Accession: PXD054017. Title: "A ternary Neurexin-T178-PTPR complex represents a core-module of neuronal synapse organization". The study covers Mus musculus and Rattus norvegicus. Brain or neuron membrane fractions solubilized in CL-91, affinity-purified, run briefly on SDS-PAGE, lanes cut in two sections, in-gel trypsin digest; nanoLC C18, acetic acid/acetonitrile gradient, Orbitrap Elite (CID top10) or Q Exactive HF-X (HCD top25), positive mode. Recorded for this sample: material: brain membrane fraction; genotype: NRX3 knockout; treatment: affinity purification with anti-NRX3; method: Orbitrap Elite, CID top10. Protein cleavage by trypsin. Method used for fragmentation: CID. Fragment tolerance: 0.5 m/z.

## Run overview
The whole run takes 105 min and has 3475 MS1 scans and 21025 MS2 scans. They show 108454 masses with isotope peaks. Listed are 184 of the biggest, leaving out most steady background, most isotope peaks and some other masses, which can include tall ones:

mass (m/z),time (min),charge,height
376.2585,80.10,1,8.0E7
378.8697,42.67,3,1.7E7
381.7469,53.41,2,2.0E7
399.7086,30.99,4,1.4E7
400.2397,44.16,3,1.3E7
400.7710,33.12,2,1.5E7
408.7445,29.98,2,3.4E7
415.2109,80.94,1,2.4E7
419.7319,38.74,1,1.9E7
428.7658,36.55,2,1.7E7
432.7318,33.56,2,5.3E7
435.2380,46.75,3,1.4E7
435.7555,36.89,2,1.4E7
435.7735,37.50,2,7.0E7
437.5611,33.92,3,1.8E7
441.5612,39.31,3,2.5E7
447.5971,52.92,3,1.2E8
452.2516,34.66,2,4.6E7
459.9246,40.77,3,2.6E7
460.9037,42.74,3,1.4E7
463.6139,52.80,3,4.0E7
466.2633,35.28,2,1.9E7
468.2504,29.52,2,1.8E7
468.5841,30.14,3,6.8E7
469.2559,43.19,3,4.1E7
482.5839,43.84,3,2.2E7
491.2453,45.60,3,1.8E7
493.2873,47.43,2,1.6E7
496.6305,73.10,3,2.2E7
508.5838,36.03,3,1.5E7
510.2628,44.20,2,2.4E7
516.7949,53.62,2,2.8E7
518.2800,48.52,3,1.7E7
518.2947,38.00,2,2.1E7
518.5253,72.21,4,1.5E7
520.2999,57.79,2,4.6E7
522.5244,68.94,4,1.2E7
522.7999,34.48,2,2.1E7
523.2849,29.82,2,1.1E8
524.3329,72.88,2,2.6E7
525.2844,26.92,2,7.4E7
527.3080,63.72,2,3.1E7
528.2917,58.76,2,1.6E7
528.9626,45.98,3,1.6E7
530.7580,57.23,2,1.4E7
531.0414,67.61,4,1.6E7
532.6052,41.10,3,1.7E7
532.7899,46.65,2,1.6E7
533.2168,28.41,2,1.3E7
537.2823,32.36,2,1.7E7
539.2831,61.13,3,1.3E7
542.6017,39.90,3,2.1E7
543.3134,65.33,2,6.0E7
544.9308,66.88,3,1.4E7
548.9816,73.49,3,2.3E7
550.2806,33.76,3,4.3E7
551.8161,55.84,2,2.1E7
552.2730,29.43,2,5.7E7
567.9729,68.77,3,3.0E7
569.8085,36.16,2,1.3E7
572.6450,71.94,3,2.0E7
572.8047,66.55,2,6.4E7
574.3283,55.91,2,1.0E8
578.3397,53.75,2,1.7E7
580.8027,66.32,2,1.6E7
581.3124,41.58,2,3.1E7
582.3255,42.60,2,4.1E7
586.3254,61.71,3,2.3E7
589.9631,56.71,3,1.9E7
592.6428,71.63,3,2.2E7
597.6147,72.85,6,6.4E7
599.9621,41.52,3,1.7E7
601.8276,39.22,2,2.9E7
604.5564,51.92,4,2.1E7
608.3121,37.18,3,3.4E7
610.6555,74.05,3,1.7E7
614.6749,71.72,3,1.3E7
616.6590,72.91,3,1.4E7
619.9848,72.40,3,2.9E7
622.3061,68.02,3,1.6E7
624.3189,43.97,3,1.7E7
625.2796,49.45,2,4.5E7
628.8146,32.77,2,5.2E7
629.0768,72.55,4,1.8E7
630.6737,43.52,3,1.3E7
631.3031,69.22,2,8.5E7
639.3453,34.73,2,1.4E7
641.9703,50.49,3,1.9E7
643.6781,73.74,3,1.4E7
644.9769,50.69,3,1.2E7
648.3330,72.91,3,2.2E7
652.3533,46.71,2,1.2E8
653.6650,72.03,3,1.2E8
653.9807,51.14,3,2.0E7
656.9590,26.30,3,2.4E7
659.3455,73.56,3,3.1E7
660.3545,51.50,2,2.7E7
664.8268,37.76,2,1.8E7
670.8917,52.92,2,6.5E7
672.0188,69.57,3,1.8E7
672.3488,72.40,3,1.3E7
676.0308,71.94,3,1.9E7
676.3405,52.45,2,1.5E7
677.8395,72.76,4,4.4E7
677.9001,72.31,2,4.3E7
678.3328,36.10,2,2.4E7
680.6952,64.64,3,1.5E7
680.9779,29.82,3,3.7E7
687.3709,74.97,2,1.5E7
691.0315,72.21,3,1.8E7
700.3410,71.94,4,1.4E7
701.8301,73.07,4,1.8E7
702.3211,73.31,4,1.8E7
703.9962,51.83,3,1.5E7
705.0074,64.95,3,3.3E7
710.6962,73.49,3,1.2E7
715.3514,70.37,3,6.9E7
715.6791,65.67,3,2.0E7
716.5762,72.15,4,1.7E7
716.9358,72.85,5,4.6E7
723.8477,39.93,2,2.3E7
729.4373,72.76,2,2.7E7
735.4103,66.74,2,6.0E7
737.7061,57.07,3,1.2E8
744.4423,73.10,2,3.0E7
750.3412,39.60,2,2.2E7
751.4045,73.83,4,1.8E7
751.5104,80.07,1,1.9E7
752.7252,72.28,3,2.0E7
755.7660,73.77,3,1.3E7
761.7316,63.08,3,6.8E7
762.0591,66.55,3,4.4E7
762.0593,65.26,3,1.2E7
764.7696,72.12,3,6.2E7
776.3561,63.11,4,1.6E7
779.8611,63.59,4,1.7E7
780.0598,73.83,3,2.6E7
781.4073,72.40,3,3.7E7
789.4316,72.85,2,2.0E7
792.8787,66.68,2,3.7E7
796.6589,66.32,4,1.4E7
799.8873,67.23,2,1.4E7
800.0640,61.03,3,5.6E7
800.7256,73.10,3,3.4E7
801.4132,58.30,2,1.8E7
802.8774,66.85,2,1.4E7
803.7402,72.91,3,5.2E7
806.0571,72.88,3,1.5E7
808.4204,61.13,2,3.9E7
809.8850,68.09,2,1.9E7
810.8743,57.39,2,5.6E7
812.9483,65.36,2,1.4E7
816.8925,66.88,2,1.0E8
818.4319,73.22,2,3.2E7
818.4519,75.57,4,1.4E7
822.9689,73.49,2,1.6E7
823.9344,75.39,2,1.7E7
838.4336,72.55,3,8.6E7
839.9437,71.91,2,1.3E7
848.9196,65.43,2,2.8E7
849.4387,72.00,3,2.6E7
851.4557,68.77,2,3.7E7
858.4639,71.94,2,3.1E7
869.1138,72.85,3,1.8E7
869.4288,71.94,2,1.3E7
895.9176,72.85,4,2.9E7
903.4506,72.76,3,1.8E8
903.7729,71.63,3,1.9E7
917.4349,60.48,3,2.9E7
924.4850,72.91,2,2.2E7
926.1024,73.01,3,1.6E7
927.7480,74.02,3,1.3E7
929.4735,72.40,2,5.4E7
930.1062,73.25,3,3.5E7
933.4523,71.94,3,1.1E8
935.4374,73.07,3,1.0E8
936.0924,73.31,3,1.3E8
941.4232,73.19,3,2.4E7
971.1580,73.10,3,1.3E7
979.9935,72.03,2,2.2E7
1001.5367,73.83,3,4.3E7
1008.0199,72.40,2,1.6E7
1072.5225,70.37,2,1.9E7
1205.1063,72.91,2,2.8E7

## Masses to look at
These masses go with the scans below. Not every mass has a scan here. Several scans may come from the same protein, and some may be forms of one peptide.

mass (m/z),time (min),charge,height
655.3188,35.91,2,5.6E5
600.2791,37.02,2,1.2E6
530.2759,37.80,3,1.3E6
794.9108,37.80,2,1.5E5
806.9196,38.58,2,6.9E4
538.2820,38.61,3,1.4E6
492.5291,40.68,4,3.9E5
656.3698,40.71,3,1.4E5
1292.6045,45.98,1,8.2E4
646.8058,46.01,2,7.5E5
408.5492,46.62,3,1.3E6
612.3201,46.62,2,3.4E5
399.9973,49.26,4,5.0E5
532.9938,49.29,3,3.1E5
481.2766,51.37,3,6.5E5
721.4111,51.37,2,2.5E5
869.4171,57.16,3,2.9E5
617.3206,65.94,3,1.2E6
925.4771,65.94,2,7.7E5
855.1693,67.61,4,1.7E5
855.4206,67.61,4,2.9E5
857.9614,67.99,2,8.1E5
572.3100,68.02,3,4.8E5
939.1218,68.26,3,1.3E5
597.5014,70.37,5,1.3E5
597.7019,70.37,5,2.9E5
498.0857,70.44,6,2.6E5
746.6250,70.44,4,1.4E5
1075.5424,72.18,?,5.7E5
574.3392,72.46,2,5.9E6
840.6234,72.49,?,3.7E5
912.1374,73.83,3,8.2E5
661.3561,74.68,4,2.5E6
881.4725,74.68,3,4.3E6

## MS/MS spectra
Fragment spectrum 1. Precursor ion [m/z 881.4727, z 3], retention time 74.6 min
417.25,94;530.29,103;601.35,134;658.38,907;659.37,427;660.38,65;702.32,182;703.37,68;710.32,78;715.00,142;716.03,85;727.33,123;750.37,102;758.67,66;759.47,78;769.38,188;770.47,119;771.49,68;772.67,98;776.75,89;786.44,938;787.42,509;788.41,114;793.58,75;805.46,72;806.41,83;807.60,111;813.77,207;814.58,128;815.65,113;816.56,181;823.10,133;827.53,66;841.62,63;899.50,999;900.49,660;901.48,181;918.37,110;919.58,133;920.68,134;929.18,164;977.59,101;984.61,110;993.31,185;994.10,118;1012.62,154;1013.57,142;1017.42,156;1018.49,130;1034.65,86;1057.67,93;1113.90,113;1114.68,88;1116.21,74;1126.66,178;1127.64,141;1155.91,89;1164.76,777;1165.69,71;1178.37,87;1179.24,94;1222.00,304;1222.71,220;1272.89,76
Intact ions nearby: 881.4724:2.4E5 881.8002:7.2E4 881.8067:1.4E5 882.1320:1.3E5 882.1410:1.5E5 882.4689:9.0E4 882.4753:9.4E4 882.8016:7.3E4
Annotation: 417.25 (y3), 530.29 (y4), 601.35 (y5), 658.38 (y6), 659.37 (y6 isotope), 702.32 (b12++), 769.38 (y7-NH3), 770.47 (y7-NH3 isotope), 776.75 (y20+++), 786.44 (y7), 787.42 (y7 isotope), 805.46 (b7), 813.77 (y14++), 899.50 (y8), 900.49 (y8 isotope), 918.37 (b8), 919.58 (y16++), 929.18 (b16++), 993.31 (b17++), 1012.62 (y9), 1017.42 (b9), 1113.90 (b20++), 1126.66 (y10), 1127.64 (y10 isotope), 1178.37 (b21++), 1222.00 (y21++), 1222.71 (y11-NH3)
Best candidate: VTDPYNDLVKEELNIIQGALELR
Posterior probability: 0.99
Other contenders: -
From: Metal transporter CNNM2 (Cnnm2, Q3TWN3, Mus musculus)

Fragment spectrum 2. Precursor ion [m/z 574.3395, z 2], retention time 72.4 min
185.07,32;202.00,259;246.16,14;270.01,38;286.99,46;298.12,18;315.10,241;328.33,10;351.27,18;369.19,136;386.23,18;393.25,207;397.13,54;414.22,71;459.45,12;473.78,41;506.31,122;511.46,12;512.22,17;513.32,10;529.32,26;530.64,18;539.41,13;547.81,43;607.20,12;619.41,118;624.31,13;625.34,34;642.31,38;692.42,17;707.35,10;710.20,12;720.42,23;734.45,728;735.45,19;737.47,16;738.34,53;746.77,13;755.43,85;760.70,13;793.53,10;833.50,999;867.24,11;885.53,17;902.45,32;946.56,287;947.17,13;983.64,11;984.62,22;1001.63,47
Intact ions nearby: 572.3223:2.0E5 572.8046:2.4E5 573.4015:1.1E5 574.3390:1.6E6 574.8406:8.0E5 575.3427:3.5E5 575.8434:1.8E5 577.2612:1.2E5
Annotation: 185.07 (b2-NH3), 202.00 (b2), 315.10 (b3), 393.25 (y3), 397.13 (b4-NH3), 414.22 (b4), 473.78 (y8++), 506.31 (y4), 529.32 (b5), 619.41 (y5), 625.34 (b6-NH3), 642.31 (b6), 734.45 (y6), 735.45 (y6 isotope), 738.34 (b7-NH3), 755.43 (b7), 833.50 (y7), 902.45 (b8), 946.56 (y8), 984.62 (b9-NH3), 1001.63 (b9)
Best candidate: SNIVDLLFVK
Posterior probability: 0.99
Other contenders: -
From: Metal transporter CNNM2 (Cnnm2, Q3TWN3, Mus musculus)

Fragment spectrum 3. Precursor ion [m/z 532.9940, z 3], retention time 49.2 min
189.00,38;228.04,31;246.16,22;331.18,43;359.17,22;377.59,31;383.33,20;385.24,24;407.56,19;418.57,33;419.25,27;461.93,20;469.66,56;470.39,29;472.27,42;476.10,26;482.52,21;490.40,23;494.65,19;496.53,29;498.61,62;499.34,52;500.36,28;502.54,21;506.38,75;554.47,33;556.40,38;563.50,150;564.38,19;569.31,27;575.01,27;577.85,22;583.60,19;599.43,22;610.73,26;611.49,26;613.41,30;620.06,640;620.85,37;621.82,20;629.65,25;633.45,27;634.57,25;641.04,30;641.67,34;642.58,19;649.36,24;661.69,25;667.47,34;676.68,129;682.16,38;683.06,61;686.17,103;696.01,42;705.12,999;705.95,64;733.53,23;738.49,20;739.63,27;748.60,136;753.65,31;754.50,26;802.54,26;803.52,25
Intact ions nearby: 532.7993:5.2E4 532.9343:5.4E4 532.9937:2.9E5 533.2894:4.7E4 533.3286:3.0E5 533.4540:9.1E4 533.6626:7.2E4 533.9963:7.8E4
Annotation: 189.00 (b2), 246.16 (b3), 359.17 (b4), 472.27 (b5), 563.50 (y9++), 620.06 (y10++), 676.68 (y11++), 705.12 (y12++), 748.60 (y13++)
Best candidate: TSGIIEIEIKPLRK
Posterior probability: 0.99
Other contenders: -
From: Metal transporter CNNM2 (Cnnm2, Q3TWN3, Mus musculus)

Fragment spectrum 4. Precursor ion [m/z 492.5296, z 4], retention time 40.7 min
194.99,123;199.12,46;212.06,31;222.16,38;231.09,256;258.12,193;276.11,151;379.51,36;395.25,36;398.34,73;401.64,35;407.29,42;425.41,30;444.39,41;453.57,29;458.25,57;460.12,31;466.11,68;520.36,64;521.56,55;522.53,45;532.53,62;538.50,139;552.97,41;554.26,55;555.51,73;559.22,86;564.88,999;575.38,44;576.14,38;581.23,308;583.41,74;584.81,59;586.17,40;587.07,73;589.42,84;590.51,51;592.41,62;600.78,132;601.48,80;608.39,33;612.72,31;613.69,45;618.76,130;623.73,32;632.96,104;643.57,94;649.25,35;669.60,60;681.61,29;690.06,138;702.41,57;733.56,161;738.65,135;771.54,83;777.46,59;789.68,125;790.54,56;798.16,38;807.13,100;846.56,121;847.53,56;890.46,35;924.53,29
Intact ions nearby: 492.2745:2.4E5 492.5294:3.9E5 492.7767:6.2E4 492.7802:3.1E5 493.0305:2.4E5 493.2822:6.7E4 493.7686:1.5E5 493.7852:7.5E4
Annotation: 199.12 (a2), 258.12 (y2-H2O), 276.11 (y2), 458.25 (b8++), 538.50 (y13+++), 554.26 (y4), 564.88 (b14+++), 581.23 (y14+++), 583.41 (y9++), 589.42 (b5), 618.76 (y15+++), 632.96 (y10++), 643.57 (b11++), 690.06 (y11++), 738.65 (y12++), 777.46 (y6-H2O), 807.13 (y13++), 846.56 (b14++), 924.53 (y7)
Best candidate: LLKHPNVIQELKYDEK
Posterior probability: 0.99
Other contenders: -
From: Metal transporter CNNM2 (Cnnm2, Q3TWN3, Mus musculus)

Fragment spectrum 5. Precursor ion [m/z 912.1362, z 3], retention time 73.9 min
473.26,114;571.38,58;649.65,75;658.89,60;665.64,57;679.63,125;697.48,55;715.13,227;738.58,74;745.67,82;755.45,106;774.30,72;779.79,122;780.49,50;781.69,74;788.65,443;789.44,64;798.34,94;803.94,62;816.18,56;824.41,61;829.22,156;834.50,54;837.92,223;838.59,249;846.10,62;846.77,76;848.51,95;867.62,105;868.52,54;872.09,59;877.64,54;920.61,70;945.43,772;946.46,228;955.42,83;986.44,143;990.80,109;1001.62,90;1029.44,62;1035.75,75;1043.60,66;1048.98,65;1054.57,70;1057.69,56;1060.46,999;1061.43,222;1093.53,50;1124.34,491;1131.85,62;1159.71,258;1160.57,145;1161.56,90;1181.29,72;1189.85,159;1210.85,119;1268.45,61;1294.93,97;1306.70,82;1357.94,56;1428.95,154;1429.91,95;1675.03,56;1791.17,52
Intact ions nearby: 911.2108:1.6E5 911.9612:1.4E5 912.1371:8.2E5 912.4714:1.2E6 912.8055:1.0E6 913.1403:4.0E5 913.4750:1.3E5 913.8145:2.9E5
Annotation: 473.26 (y8++), 679.63 (b12++), 715.13 (b13++), 738.58 (b7-NH3), 755.45 (b7), 779.79 (b14-H2O++), 788.65 (b14++), 829.22 (b15-H2O++), 837.92 (b15++), 848.51 (y7), 867.62 (y15++), 945.43 (y8), 946.46 (y8 isotope), 990.80 (y17++), 1001.62 (b9 or b18++), 1043.60 (y9-NH3), 1060.46 (y9), 1061.43 (y9 isotope), 1159.71 (y10), 1160.57 (y10 isotope), 1189.85 (b21++), 1210.85 (y21++), 1294.93 (b23++), 1306.70 (y11), 1357.94 (b12), 1428.95 (b13), 1429.91 (b13 isotope), 1675.03 (b15)
Best candidate: SNIVDLLFVKDLAFVDPDDC[Carbamidomethyl]TPLK
Posterior probability: 0.99
Other contenders: -
From: Metal transporter CNNM2 (Cnnm2, Q3TWN3, Mus musculus)

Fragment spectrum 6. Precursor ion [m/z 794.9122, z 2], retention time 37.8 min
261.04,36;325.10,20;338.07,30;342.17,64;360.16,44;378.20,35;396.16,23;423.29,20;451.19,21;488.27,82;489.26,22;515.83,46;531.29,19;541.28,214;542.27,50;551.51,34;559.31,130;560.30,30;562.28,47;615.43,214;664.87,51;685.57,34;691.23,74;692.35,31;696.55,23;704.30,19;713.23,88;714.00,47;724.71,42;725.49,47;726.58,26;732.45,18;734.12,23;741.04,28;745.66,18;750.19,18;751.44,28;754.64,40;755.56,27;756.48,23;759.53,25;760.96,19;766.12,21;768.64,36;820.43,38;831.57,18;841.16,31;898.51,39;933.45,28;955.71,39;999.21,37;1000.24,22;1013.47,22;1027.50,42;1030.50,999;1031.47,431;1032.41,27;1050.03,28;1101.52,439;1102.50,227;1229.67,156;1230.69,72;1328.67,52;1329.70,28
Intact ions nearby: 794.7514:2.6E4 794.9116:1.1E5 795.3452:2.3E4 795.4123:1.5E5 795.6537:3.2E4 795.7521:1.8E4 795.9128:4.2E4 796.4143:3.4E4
Annotation: 261.04 (b2), 342.17 (b3-H2O), 360.16 (b3), 488.27 (b4), 489.26 (b4 isotope), 515.83 (y8++), 531.29 (a5), 541.28 (b5-H2O), 559.31 (b5), 560.30 (b5 isotope), 562.28 (y4), 615.43 (y10++), 664.87 (y11++), 691.23 (y5), 692.35 (y5 isotope), 713.23 (y12++), 751.44 (b7-H2O), 820.43 (y6), 898.51 (b8), 933.45 (y7), 1013.47 (y8-NH3), 1027.50 (b9), 1030.50 (y8), 1031.47 (y8 isotope), 1101.52 (y9), 1102.50 (y9 isotope), 1229.67 (y10), 1230.69 (y10 isotope), 1328.67 (y11), 1329.70 (y11 isotope)
Best candidate: YPVKAPLEEQQMR
Posterior probability: 0.99
Other contenders: -
From: Regulating synaptic membrane exocytosis 1 (Rims1, F6VBV0, Mus musculus)

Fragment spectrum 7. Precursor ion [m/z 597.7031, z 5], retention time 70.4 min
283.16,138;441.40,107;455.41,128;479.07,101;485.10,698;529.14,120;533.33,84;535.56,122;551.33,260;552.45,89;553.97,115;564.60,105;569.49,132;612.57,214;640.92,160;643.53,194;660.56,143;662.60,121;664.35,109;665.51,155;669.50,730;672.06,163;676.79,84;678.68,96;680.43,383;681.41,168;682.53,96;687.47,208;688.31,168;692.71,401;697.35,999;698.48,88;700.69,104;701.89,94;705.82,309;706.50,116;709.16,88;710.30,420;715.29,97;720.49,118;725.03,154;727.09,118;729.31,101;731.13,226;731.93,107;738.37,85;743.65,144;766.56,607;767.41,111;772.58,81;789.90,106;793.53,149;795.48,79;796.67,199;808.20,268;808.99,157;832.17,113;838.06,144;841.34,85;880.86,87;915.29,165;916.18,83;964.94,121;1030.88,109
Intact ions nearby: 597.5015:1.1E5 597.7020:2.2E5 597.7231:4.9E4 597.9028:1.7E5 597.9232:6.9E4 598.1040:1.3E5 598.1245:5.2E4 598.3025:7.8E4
Annotation: 283.16 (a2), 455.41 (b7++), 485.10 (y12+++), 533.33 (y4-H2O), 551.33 (y4), 552.45 (y4 isotope), 612.57 (y10++), 680.43 (y5), 681.41 (y5 isotope), 692.71 (y17+++), 709.16 (b11++), 727.09 (y12++), 766.56 (b12++), 772.58 (b6), 793.53 (y6), 915.29 (y15++), 1030.88 (b17++)
Best candidate: FYNHPLHFVFNDTKLDAMLEEFKK at M+1
Posterior probability: 0.98
Other contenders: -
From: Metal transporter CNNM2 (Cnnm2, Q3TWN3, Mus musculus)

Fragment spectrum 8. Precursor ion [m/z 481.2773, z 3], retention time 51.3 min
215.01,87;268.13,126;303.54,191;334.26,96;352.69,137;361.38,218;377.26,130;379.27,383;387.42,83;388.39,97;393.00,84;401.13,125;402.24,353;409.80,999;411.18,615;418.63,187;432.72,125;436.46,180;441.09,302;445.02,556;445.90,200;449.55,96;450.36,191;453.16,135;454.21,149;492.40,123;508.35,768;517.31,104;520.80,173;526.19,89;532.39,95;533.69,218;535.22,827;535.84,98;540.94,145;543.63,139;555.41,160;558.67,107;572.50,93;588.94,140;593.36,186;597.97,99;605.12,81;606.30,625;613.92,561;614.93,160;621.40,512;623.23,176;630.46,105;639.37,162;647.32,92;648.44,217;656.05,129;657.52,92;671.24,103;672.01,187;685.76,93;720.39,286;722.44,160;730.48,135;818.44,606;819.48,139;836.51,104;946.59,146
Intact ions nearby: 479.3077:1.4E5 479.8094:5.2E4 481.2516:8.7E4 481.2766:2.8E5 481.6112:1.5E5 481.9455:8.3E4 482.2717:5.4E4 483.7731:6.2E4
Annotation: 268.13 (b6++), 379.27 (b4), 402.24 (b9-H2O++), 411.18 (b9++), 454.21 (y8++), 508.35 (y4), 517.31 (b6-H2O), 532.39 (y10++ or b11-H2O++), 535.22 (b6), 597.97 (b12++), 606.30 (b7), 621.40 (y5), 648.44 (b13++), 720.39 (b8), 722.44 (y6), 836.51 (y7)
Best candidate: HGLAVGANTIFLTK
Posterior probability: 0.99
Other contenders: -
From: Metal transporter CNNM2 (Cnnm2, Q3TWN3, Mus musculus)

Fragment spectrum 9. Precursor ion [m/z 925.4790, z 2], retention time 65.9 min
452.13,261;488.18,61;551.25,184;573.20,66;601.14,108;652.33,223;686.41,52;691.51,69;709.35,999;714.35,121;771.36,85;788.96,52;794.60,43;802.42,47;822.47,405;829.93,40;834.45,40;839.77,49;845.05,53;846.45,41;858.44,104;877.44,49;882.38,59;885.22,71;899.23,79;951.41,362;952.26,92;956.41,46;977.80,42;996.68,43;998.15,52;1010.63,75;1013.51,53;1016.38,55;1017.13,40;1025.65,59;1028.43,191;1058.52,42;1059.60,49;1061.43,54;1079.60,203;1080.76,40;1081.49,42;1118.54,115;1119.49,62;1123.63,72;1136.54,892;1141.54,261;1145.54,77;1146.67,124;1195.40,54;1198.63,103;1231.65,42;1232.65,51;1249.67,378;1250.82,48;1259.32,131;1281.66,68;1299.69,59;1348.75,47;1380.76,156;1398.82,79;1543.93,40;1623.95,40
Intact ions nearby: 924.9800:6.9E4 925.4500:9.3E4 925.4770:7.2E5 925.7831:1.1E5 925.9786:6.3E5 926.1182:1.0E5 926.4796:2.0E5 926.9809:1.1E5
Annotation: 452.13 (y3), 551.25 (y4), 573.20 (a5), 601.14 (b5), 652.33 (y5), 686.41 (a6), 709.35 (y6), 714.35 (b6), 771.36 (b7), 822.47 (y7), 882.38 (b8-NH3), 951.41 (y8), 952.26 (y8 isotope), 1028.43 (b9), 1061.43 (y9-H2O), 1079.60 (y9), 1080.76 (y9 isotope), 1118.54 (y10-H2O), 1123.63 (b10-H2O), 1136.54 (y10), 1141.54 (b10), 1198.63 (b11), 1231.65 (y11-H2O), 1232.65 (y11-NH3), 1249.67 (y11), 1250.82 (y11 isotope), 1281.66 (b12-H2O), 1299.69 (b12), 1348.75 (y12), 1380.76 (b13-H2O), 1398.82 (b13)
Best candidate: LLDC[Carbamidomethyl]VLGQEIGTVYNR
Posterior probability: 0.99
Other contenders: -
From: Metal transporter CNNM2 (Cnnm2, Q3TWN3, Mus musculus)

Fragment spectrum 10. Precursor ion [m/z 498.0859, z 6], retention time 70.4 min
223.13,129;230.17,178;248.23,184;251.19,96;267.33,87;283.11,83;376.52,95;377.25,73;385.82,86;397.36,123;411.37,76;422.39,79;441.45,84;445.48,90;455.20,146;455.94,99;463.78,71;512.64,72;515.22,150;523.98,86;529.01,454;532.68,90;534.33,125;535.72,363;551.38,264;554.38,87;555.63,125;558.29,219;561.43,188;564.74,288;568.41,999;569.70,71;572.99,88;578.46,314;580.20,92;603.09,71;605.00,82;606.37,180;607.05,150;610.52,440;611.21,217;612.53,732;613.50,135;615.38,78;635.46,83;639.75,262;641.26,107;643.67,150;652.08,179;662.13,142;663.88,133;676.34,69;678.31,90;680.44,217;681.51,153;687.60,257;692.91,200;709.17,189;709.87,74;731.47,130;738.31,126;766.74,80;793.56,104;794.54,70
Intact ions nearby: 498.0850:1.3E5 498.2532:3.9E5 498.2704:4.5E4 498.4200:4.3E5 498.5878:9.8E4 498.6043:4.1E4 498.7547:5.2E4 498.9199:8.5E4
Annotation: 283.11 (a2), 422.39 (y3), 529.01 (b8++), 534.33 (y4-NH3 or a4), 551.38 (y4), 578.46 (b9++), 610.52 (y15+++), 612.53 (y10++), 641.26 (b5-H2O), 652.08 (b10++), 676.34 (y11++), 680.44 (y5), 793.56 (y6)
Best candidate: FYNHPLHFVFNDTKLDAMLEEFKK
Posterior probability: 0.99
Other contenders: -
From: Metal transporter CNNM2 (Cnnm2, Q3TWN3, Mus musculus)

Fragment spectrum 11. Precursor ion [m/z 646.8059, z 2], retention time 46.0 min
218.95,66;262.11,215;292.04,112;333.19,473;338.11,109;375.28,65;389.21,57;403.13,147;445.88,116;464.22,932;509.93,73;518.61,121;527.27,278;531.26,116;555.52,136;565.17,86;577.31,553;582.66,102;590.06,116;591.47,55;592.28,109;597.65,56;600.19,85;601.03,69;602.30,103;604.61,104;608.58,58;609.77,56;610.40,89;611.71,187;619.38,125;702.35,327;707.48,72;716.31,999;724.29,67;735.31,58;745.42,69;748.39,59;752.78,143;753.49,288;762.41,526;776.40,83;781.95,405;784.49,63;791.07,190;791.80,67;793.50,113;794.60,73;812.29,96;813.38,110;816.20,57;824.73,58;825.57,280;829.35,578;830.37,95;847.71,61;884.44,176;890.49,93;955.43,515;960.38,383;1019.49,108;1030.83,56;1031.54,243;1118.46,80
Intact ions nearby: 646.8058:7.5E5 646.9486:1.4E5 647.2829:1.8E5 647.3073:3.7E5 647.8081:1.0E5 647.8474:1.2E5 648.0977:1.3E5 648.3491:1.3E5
Annotation: 262.11 (y2), 333.19 (y3), 375.28 (a3), 403.13 (b3), 445.88 (y8++), 464.22 (y4), 527.27 (y9++), 531.26 (b4), 577.31 (y5), 591.47 (y10++), 716.31 (b6), 745.42 (y7-NH3), 762.41 (y7), 812.29 (b7-NH3), 829.35 (b7), 830.37 (b7 isotope), 890.49 (y8), 960.38 (b8), 1031.54 (b9), 1118.46 (b10)
Best candidate: [Gln->pyro-Glu]-QQYQNALMASR
Posterior probability: 0.99
Other contenders: -
From: Metal transporter CNNM2 (Cnnm2, Q3TWN3, Mus musculus)

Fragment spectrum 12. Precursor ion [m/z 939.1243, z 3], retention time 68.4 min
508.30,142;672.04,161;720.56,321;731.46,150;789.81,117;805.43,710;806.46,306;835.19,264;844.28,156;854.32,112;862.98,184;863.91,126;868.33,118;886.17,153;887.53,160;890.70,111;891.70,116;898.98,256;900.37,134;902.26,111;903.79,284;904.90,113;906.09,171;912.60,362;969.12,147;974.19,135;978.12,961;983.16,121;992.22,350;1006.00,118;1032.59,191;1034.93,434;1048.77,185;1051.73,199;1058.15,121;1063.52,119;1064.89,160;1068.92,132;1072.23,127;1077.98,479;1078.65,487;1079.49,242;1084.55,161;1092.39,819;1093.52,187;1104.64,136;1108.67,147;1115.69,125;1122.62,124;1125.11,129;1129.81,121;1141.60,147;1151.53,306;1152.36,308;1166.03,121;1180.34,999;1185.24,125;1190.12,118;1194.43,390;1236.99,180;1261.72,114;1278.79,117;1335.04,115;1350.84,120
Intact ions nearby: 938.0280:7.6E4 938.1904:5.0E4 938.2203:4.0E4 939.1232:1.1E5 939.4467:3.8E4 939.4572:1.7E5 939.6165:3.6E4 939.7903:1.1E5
Annotation: 508.30 (y4), 672.04 (y12++), 720.56 (y13++), 805.43 (y7), 806.46 (y7 isotope), 835.19 (y15++), 978.12 (y19++), 1006.00 (b21++), 1034.93 (y20++), 1077.98 (y21++), 1092.39 (y10), 1093.52 (y10 isotope), 1151.53 (y22++), 1180.34 (y23++), 1236.99 (y24++), 1335.04 (b27++)
Best candidate: GNS[Formyl]GLGFSIAGGTDNPHIGDDPSIFITK
Posterior probability: 0.70
Other contenders: [Formyl]-GNSGLGFSIAGGTDNPHIGDDPSIFITK [0.10]; none of these [0.20]
These differ only in where the modification sits.
From: Disks large homolog 4 (Dlg4, Q62108, Mus musculus)

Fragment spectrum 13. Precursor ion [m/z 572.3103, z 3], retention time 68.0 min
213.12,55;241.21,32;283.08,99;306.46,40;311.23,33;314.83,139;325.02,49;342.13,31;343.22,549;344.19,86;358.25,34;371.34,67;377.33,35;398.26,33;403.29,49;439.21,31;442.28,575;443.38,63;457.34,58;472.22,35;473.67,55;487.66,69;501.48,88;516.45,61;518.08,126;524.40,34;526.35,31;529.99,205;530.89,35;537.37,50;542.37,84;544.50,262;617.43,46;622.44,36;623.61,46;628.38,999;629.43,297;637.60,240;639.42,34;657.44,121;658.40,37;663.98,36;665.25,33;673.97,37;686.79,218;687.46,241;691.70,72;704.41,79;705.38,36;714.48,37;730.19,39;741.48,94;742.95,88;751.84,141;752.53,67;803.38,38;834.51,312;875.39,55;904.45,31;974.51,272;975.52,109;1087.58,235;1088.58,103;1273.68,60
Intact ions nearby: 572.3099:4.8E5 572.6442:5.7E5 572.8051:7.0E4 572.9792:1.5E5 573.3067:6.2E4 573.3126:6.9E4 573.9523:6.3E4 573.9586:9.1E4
Annotation: 213.12 (b2), 314.83 (y5++), 342.13 (b3), 343.22 (y3), 371.34 (y6++), 439.21 (b4-H2O), 442.28 (y4), 443.38 (y4 isotope), 457.34 (b4), 501.48 (y8++), 529.99 (y9++), 542.37 (a5), 544.50 (b10++), 628.38 (y5), 629.43 (y5 isotope), 637.60 (b11++), 639.42 (b6-H2O), 657.44 (b6), 658.40 (b6 isotope), 686.79 (b12++), 714.48 (b7), 741.48 (y6), 742.95 (y13-H2O++), 751.84 (y13++), 904.45 (y7), 974.51 (b9), 975.52 (b9 isotope), 1087.58 (b10), 1088.58 (b10 isotope), 1273.68 (b11)
Best candidate: VIEDLSGPYIWVPAR
Posterior probability: 0.99
Other contenders: -
From: Disks large homolog 4 (Dlg4, Q62108, Mus musculus)

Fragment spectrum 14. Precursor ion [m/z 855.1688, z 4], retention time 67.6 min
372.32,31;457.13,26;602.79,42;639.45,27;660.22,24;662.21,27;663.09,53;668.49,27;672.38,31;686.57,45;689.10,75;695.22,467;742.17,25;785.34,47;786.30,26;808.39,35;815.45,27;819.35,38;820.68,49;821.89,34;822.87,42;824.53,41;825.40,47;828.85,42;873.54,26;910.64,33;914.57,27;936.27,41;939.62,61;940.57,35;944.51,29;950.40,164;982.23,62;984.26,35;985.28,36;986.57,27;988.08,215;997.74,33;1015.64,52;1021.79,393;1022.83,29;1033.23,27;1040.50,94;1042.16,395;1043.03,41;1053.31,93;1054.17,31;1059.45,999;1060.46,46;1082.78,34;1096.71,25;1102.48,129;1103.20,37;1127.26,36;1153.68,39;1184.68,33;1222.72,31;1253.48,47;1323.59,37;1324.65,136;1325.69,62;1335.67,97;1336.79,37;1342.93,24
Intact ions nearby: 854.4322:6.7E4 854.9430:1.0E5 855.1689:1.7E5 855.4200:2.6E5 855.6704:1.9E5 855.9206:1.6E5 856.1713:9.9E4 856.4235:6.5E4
Annotation: 695.22 (y18+++), 950.40 (y25+++), 986.57 (y8), 988.08 (y26+++), 1021.79 (y27+++), 1042.16 (y18++), 1053.31 (b28+++ or y28-H2O+++), 1059.45 (y28+++), 1102.48 (y29+++), 1127.26 (y20++), 1184.68 (y21++), 1222.72 (b11), 1324.65 (y11-H2O), 1335.67 (b12), 1336.79 (b12 isotope)
Best candidate: IELTLTELHDGLPDETANLLNEQNC[Carbamidomethyl]VSHNK
Posterior probability: 0.99
Other contenders: -
From: Metal transporter CNNM2 (Cnnm2, Q3TWN3, Mus musculus)

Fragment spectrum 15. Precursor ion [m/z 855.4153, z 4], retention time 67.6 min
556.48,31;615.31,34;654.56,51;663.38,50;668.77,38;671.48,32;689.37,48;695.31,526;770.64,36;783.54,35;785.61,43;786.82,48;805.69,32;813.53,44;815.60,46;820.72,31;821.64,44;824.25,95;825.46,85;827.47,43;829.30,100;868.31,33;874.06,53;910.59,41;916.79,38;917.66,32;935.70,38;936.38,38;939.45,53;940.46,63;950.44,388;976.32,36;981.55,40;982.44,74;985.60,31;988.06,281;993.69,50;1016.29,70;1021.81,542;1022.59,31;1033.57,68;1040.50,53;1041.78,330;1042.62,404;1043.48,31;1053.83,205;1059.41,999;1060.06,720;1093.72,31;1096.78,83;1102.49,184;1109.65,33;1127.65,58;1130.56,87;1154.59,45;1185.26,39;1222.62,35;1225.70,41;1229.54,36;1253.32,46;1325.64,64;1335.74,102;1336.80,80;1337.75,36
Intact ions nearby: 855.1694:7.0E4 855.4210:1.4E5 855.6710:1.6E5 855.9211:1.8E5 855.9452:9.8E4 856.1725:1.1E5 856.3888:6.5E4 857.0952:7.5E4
Against scan 14, this peptide measures about 0.99 Da heavier. Shared peaks include that scan's b11, b12, y18++, y18+++, y20++, y25+++, y27+++ and y29+++.
Annotation: 671.48 (b6), 695.31 (y18+++), 950.44 (y25+++), 1021.81 (y27+++), 1042.62 (y18++), 1053.83 (b28+++ or y28-H2O+++), 1096.78 (y29-H2O+++), 1102.49 (y29+++), 1127.65 (y20++), 1185.26 (y21++), 1222.62 (b11), 1229.54 (y10), 1335.74 (b12), 1336.80 (b12 isotope)
Best candidate: IELTLTELHDGLPDETAN[Deamidated]LLNEQNC[Carbamidomethyl]VSHNK
Posterior probability: 0.75
Other contenders: IELTLTELHDGLPDETANLLNEQNC[Carbamidomethyl]VSHN[Deamidated]K [0.05]; none of these [0.20]
These differ only in where the modification sits.
From: Metal transporter CNNM2 (Cnnm2, Q3TWN3, Mus musculus), if the peptide is right

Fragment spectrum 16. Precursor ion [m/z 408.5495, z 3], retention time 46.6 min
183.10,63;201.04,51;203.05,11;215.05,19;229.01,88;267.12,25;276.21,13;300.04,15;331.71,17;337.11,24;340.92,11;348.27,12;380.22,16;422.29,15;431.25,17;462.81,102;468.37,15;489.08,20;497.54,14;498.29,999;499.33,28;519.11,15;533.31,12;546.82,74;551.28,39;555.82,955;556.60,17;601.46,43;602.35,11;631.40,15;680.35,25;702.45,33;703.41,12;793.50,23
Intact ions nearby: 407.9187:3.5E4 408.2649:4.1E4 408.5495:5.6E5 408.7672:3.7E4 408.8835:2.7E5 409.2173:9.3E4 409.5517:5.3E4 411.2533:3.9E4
Against scan 10, the neutral mass is about 1759.85 Da lighter. Shared peaks include scan 10's y4, y5 and y6.
Annotation: 201.04 (a2), 229.01 (b2), 337.11 (b6++), 462.81 (y7++), 498.29 (y8++), 546.82 (y9-H2O++), 551.28 (y4), 555.82 (y9++), 680.35 (y5), 793.50 (y6)
Best candidate: LDAMLEEFKK
Posterior probability: 0.99
Other contenders: -
From: Metal transporter CNNM2 (Cnnm2, Q3TWN3, Mus musculus) (or a close relative)

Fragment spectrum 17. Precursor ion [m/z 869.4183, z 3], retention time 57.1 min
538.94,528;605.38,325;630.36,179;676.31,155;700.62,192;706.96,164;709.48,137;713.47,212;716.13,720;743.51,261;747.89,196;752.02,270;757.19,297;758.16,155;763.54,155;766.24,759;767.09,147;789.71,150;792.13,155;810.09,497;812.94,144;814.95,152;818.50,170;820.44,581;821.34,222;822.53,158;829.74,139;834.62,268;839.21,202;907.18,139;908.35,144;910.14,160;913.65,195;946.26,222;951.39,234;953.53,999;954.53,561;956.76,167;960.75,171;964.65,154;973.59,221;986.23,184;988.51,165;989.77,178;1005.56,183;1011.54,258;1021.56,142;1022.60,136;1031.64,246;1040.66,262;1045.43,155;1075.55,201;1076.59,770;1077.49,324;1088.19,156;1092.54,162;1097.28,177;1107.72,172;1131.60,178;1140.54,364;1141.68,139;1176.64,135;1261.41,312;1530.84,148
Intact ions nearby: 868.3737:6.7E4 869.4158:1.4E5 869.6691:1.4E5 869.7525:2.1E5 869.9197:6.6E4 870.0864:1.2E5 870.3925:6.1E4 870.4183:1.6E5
Annotation: 605.38 (y7), 676.31 (y8), 716.13 (y18++), 763.54 (y9), 766.24 (y19++), 810.09 (y20++), 812.94 (b16-H2O++), 820.44 (y10), 821.34 (y10 isotope), 910.14 (y22++), 913.65 (b19-H2O++), 960.75 (y23++), 964.65 (y12), 988.51 (b8), 1021.56 (y13), 1040.66 (y24++), 1045.43 (b22++), 1075.55 (b9), 1092.54 (y14), 1097.28 (y25++), 1176.64 (b10)
Best candidate: SYYLC[Carbamidomethyl]TSLSTPALGAGGSGSASGTVGGK
Posterior probability: 0.99
Other contenders: -
From: Metal transporter CNNM2 (Cnnm2, Q3TWN3, Mus musculus)

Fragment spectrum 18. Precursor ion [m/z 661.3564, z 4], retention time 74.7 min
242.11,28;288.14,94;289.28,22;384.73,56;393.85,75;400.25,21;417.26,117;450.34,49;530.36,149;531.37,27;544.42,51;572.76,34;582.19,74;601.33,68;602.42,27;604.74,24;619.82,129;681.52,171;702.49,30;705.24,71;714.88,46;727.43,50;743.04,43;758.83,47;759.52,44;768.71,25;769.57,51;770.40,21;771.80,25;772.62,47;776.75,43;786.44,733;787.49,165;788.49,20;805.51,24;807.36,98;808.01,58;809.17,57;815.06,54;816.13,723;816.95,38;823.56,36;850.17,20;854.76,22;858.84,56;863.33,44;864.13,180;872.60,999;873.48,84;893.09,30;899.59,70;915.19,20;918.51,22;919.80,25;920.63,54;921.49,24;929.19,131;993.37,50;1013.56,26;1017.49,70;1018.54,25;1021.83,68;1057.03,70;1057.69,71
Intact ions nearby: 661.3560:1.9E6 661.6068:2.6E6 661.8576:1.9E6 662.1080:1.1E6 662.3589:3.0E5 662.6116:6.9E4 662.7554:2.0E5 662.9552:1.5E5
Same neutral mass as scan 1, at another charge and at about the same time. Shared peaks include that scan's b9, b12++, b16++, y3, y4, y5, y7 and y8.
Annotation: 288.14 (y2 or a3), 400.25 (y3-NH3), 417.26 (y3), 530.36 (y4), 531.37 (y4 isotope), 601.33 (y5), 602.42 (y5 isotope), 702.49 (b12++), 786.44 (y7), 787.49 (y7 isotope), 807.36 (b14-NH3++ or b14-H2O++), 816.13 (b14++), 872.60 (b15++), 899.59 (y8), 918.51 (b8), 929.19 (b16++), 1017.49 (b9), 1018.54 (b9 isotope), 1057.03 (b19++)
Best candidate: VTDPYNDLVKEELNIIQGALELR
Posterior probability: 0.99
Other contenders: -
From: Metal transporter CNNM2 (Cnnm2, Q3TWN3, Mus musculus)

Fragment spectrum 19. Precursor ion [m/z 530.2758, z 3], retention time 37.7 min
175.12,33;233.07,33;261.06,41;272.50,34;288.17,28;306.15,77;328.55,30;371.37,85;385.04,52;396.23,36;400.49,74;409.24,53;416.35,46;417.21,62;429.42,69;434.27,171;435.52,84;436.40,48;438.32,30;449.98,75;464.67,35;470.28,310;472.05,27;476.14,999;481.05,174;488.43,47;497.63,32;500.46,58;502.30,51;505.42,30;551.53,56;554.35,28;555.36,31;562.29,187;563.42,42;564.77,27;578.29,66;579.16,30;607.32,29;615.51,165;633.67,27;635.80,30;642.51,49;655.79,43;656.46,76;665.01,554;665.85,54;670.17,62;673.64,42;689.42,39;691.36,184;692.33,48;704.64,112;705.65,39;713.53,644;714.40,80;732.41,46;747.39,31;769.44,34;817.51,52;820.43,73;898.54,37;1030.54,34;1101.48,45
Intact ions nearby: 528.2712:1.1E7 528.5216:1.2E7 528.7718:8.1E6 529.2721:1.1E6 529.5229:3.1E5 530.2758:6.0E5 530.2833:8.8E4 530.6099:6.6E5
The same neutral mass as scan 6, at another charge and at about the same time. The peaks in common include scan 6's y4, y5, y6, y8, y9, y10++, y11++ and y12++.
Annotation: 175.12 (y1), 288.17 (y2-H2O), 306.15 (y2), 417.21 (y3-NH3), 434.27 (y3), 449.98 (b8++), 470.28 (b4-H2O), 476.14 (y12+++), 488.43 (b4), 562.29 (y4), 563.42 (y4 isotope), 615.51 (y10++), 642.51 (b11++), 665.01 (y11++), 691.36 (y5), 692.33 (y5 isotope), 704.64 (y12-H2O++), 713.53 (y12++), 769.44 (b7), 820.43 (y6), 898.54 (b8), 1030.54 (y8), 1101.48 (y9)
Best candidate: YPVKAPLEEQQMR
Posterior probability: 0.99
Other contenders: -
From: Regulating synaptic membrane exocytosis 1 (Rims1, F6VBV0, Mus musculus)

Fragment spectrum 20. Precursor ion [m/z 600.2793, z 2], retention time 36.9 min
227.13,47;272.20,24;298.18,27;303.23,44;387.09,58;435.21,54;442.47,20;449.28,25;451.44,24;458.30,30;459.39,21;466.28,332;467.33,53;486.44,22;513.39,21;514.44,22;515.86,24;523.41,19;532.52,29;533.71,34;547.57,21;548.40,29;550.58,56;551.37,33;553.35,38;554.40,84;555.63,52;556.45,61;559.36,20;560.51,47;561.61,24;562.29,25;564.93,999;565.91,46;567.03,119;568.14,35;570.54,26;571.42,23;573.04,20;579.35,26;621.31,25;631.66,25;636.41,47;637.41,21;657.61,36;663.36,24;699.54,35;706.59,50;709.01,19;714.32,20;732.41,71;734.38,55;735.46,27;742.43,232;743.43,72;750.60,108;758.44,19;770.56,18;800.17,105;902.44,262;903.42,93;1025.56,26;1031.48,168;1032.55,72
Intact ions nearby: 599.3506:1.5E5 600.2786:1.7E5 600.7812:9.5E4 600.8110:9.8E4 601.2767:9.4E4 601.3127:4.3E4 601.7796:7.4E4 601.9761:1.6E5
Annotation: 298.18 (b3), 303.23 (y2), 449.28 (y3-NH3), 458.30 (b4), 466.28 (y3), 467.33 (y3 isotope), 562.29 (y4-NH3), 564.93 (y8++), 579.35 (y4), 621.31 (b5), 734.38 (b6), 735.46 (b6 isotope), 742.43 (y5), 743.43 (y5 isotope), 902.44 (y6), 903.42 (y6 isotope), 1025.56 (b8), 1031.48 (y7), 1032.55 (y7 isotope)
Best candidate: APEC[Carbamidomethyl]YLYQR
Posterior probability: 0.99
Other contenders: -
From: Metal transporter CNNM2 (Cnnm2, Q3TWN3, Mus musculus)

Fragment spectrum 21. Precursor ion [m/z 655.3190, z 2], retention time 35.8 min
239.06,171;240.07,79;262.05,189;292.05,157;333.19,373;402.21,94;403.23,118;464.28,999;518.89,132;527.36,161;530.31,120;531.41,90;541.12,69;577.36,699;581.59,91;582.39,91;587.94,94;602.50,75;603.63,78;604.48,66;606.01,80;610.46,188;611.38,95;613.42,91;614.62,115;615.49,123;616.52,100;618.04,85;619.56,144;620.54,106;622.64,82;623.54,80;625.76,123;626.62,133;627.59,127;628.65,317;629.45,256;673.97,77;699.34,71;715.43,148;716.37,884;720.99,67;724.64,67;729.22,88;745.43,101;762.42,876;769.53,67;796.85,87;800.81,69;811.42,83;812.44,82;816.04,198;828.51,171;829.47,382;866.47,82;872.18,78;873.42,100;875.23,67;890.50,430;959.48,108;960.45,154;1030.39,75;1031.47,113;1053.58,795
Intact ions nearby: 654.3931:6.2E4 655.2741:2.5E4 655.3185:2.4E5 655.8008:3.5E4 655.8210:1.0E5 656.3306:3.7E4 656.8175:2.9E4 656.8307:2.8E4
Compared with scan 11, this peptide measures about 17.03 Da heavier. Shared peaks include scan 11's y2, y3, y4, y5, y7, y8 and y9++.
Annotation: 239.06 (b2-H2O), 262.05 (y2), 333.19 (y3), 402.21 (b3-H2O), 403.23 (b3-NH3), 464.28 (y4), 527.36 (y9++), 530.31 (b4-H2O), 577.36 (y5), 715.43 (b6-H2O), 716.37 (b6-NH3), 745.43 (y7-NH3), 762.42 (y7), 828.51 (b7-H2O), 873.42 (y8-NH3), 890.50 (y8), 959.48 (b8-H2O), 960.45 (b8-NH3), 1030.39 (b9-H2O), 1031.47 (b9-NH3), 1053.58 (y9)
Best candidate: QQYQNALMASR
Posterior probability: 0.99
Other contenders: -
From: Metal transporter CNNM2 (Cnnm2, Q3TWN3, Mus musculus)

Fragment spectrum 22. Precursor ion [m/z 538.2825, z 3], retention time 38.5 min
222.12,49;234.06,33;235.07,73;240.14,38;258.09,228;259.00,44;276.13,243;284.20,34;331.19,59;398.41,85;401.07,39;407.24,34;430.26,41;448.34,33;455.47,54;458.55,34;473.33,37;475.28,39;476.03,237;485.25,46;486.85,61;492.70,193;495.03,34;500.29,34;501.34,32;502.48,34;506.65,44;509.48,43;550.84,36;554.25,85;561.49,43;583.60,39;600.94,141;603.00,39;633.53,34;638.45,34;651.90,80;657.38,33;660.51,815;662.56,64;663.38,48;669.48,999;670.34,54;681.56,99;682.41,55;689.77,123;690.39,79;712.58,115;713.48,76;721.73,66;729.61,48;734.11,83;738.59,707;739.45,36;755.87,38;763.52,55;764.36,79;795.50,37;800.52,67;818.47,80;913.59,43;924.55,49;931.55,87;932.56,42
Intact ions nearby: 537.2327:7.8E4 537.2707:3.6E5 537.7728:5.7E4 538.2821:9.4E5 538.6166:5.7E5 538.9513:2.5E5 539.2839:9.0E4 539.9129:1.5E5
Compared with scan 4, this peptide measures about 354.26 Da lighter. Recurring here: scan 4's y2, y4, y7, y11++ and y12++. Shifted by that mass, divided by the ion's charge: scan 4's b5 to 235.07 (b2 here), b14++ to 669.48 (b11++ here).
Annotation: 235.07 (b2), 258.09 (y2-H2O), 276.13 (y2), 331.19 (b3-H2O), 398.41 (y6++), 430.26 (b4-H2O), 448.34 (b4), 492.70 (y12+++), 554.25 (y4), 660.51 (b11-H2O++), 669.48 (b11++), 689.77 (y11++), 734.11 (b12++), 738.59 (y12++), 795.50 (y6), 818.47 (b7), 924.55 (y7), 931.55 (b8), 932.56 (b8 isotope)
Best candidate: HPNVIQELKYDEK
Posterior probability: 0.99
Other contenders: -
From: Metal transporter CNNM2 (Cnnm2, Q3TWN3, Mus musculus)

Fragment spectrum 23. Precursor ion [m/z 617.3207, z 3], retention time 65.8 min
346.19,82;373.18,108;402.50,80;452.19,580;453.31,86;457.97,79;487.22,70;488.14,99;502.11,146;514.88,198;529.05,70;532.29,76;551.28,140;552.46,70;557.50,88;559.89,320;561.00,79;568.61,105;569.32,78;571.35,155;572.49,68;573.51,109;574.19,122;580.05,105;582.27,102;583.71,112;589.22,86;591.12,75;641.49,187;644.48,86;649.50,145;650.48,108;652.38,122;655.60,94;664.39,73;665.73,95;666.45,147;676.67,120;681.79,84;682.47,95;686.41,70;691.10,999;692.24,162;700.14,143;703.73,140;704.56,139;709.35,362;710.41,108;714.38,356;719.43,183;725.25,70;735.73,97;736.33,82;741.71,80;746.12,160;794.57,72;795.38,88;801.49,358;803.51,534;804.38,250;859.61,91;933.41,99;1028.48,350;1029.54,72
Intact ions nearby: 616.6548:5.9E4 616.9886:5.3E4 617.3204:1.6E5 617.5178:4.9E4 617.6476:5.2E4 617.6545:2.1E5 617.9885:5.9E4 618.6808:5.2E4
Same neutral mass as scan 9, in a different charge state and at about the same time. Shared peaks include scan 9's b6, b9, y3, y4, y5 and y6.
Annotation: 452.19 (y3), 453.31 (y3 isotope), 514.88 (b9++), 551.28 (y4), 559.89 (y10-H2O++), 571.35 (b10++), 641.49 (b12-H2O++), 652.38 (y5), 686.41 (a6), 691.10 (b13-H2O++), 700.14 (b13++), 709.35 (y6), 710.41 (y6 isotope), 714.38 (b6), 803.51 (y14-H2O++), 1028.48 (b9), 1029.54 (b9 isotope)
Best candidate: LLDC[Carbamidomethyl]VLGQEIGTVYNR
Posterior probability: 0.90
Other contenders: -
From: Metal transporter CNNM2 (Cnnm2, Q3TWN3, Mus musculus)

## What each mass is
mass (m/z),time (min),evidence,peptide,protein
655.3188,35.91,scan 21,QQYQNALMASR,Cnnm2
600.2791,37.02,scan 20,APEC[Carbamidomethyl]YLYQR,Cnnm2
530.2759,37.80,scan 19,YPVKAPLEEQQMR,Rims1
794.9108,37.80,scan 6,YPVKAPLEEQQMR,Rims1
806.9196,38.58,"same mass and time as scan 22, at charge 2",HPNVIQELKYDEK,Cnnm2
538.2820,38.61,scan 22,HPNVIQELKYDEK,Cnnm2
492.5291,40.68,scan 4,LLKHPNVIQELKYDEK,Cnnm2
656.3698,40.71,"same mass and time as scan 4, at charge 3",LLKHPNVIQELKYDEK,Cnnm2
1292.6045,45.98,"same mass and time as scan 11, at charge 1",[Gln->pyro-Glu]-QQYQNALMASR,Cnnm2
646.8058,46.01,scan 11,[Gln->pyro-Glu]-QQYQNALMASR,Cnnm2
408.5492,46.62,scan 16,LDAMLEEFKK,Cnnm2 (or a close relative)
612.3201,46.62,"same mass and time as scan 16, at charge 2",LDAMLEEFKK,Cnnm2 (or a close relative)
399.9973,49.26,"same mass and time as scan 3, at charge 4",TSGIIEIEIKPLRK,Cnnm2
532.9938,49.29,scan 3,TSGIIEIEIKPLRK,Cnnm2
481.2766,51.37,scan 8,HGLAVGANTIFLTK,Cnnm2
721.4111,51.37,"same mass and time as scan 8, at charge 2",HGLAVGANTIFLTK,Cnnm2
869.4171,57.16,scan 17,SYYLC[Carbamidomethyl]TSLSTPALGAGGSGSASGTVGGK,Cnnm2
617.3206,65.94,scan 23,LLDC[Carbamidomethyl]VLGQEIGTVYNR,Cnnm2
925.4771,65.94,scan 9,LLDC[Carbamidomethyl]VLGQEIGTVYNR,Cnnm2
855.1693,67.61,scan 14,IELTLTELHDGLPDETANLLNEQNC[Carbamidomethyl]VSHNK,Cnnm2
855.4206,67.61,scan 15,IELTLTELHDGLPDETAN[Deamidated]LLNEQNC[Carbamidomethyl]VSHNK (uncertain),"Cnnm2, if the peptide is right"
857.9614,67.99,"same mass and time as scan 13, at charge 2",VIEDLSGPYIWVPAR,Dlg4
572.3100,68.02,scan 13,VIEDLSGPYIWVPAR,Dlg4
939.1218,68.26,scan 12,GNS[Formyl]GLGFSIAGGTDNPHIGDDPSIFITK (site uncertain),Dlg4
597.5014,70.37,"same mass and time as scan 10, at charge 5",FYNHPLHFVFNDTKLDAMLEEFKK,Cnnm2
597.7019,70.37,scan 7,FYNHPLHFVFNDTKLDAMLEEFKK at M+1,Cnnm2
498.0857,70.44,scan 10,FYNHPLHFVFNDTKLDAMLEEFKK,Cnnm2
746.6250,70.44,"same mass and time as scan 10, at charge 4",FYNHPLHFVFNDTKLDAMLEEFKK,Cnnm2
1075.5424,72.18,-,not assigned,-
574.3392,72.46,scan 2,SNIVDLLFVK,Cnnm2
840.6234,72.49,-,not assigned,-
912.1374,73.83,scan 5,SNIVDLLFVKDLAFVDPDDC[Carbamidomethyl]TPLK,Cnnm2
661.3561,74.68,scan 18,VTDPYNDLVKEELNIIQGALELR,Cnnm2
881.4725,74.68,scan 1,VTDPYNDLVKEELNIIQGALELR,Cnnm2

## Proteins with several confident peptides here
- Scans 1, 2, 3, 4, 5, 7, 8, 9, 10, 11, 14, 16, 17, 18, 20, 21, 22 and 23: 14 peptides of Metal transporter CNNM2 (Cnnm2, Q3TWN3, Mus musculus). These scans cover residues 169-182, 188-215, 367-380, 396-411, 420-442, 489-512, 517-540, 652-667, 671-679, 810-820 and 835-864 of its 875 residues. 1 of the peptides could also come from a close relative. Scan 15 may belong here too.
- Scans 12 and 13: 2 peptides of Disks large homolog 4 (Dlg4, Q62108, Mus musculus). These scans cover residues 71-98 and 707-721 of its 724 residues.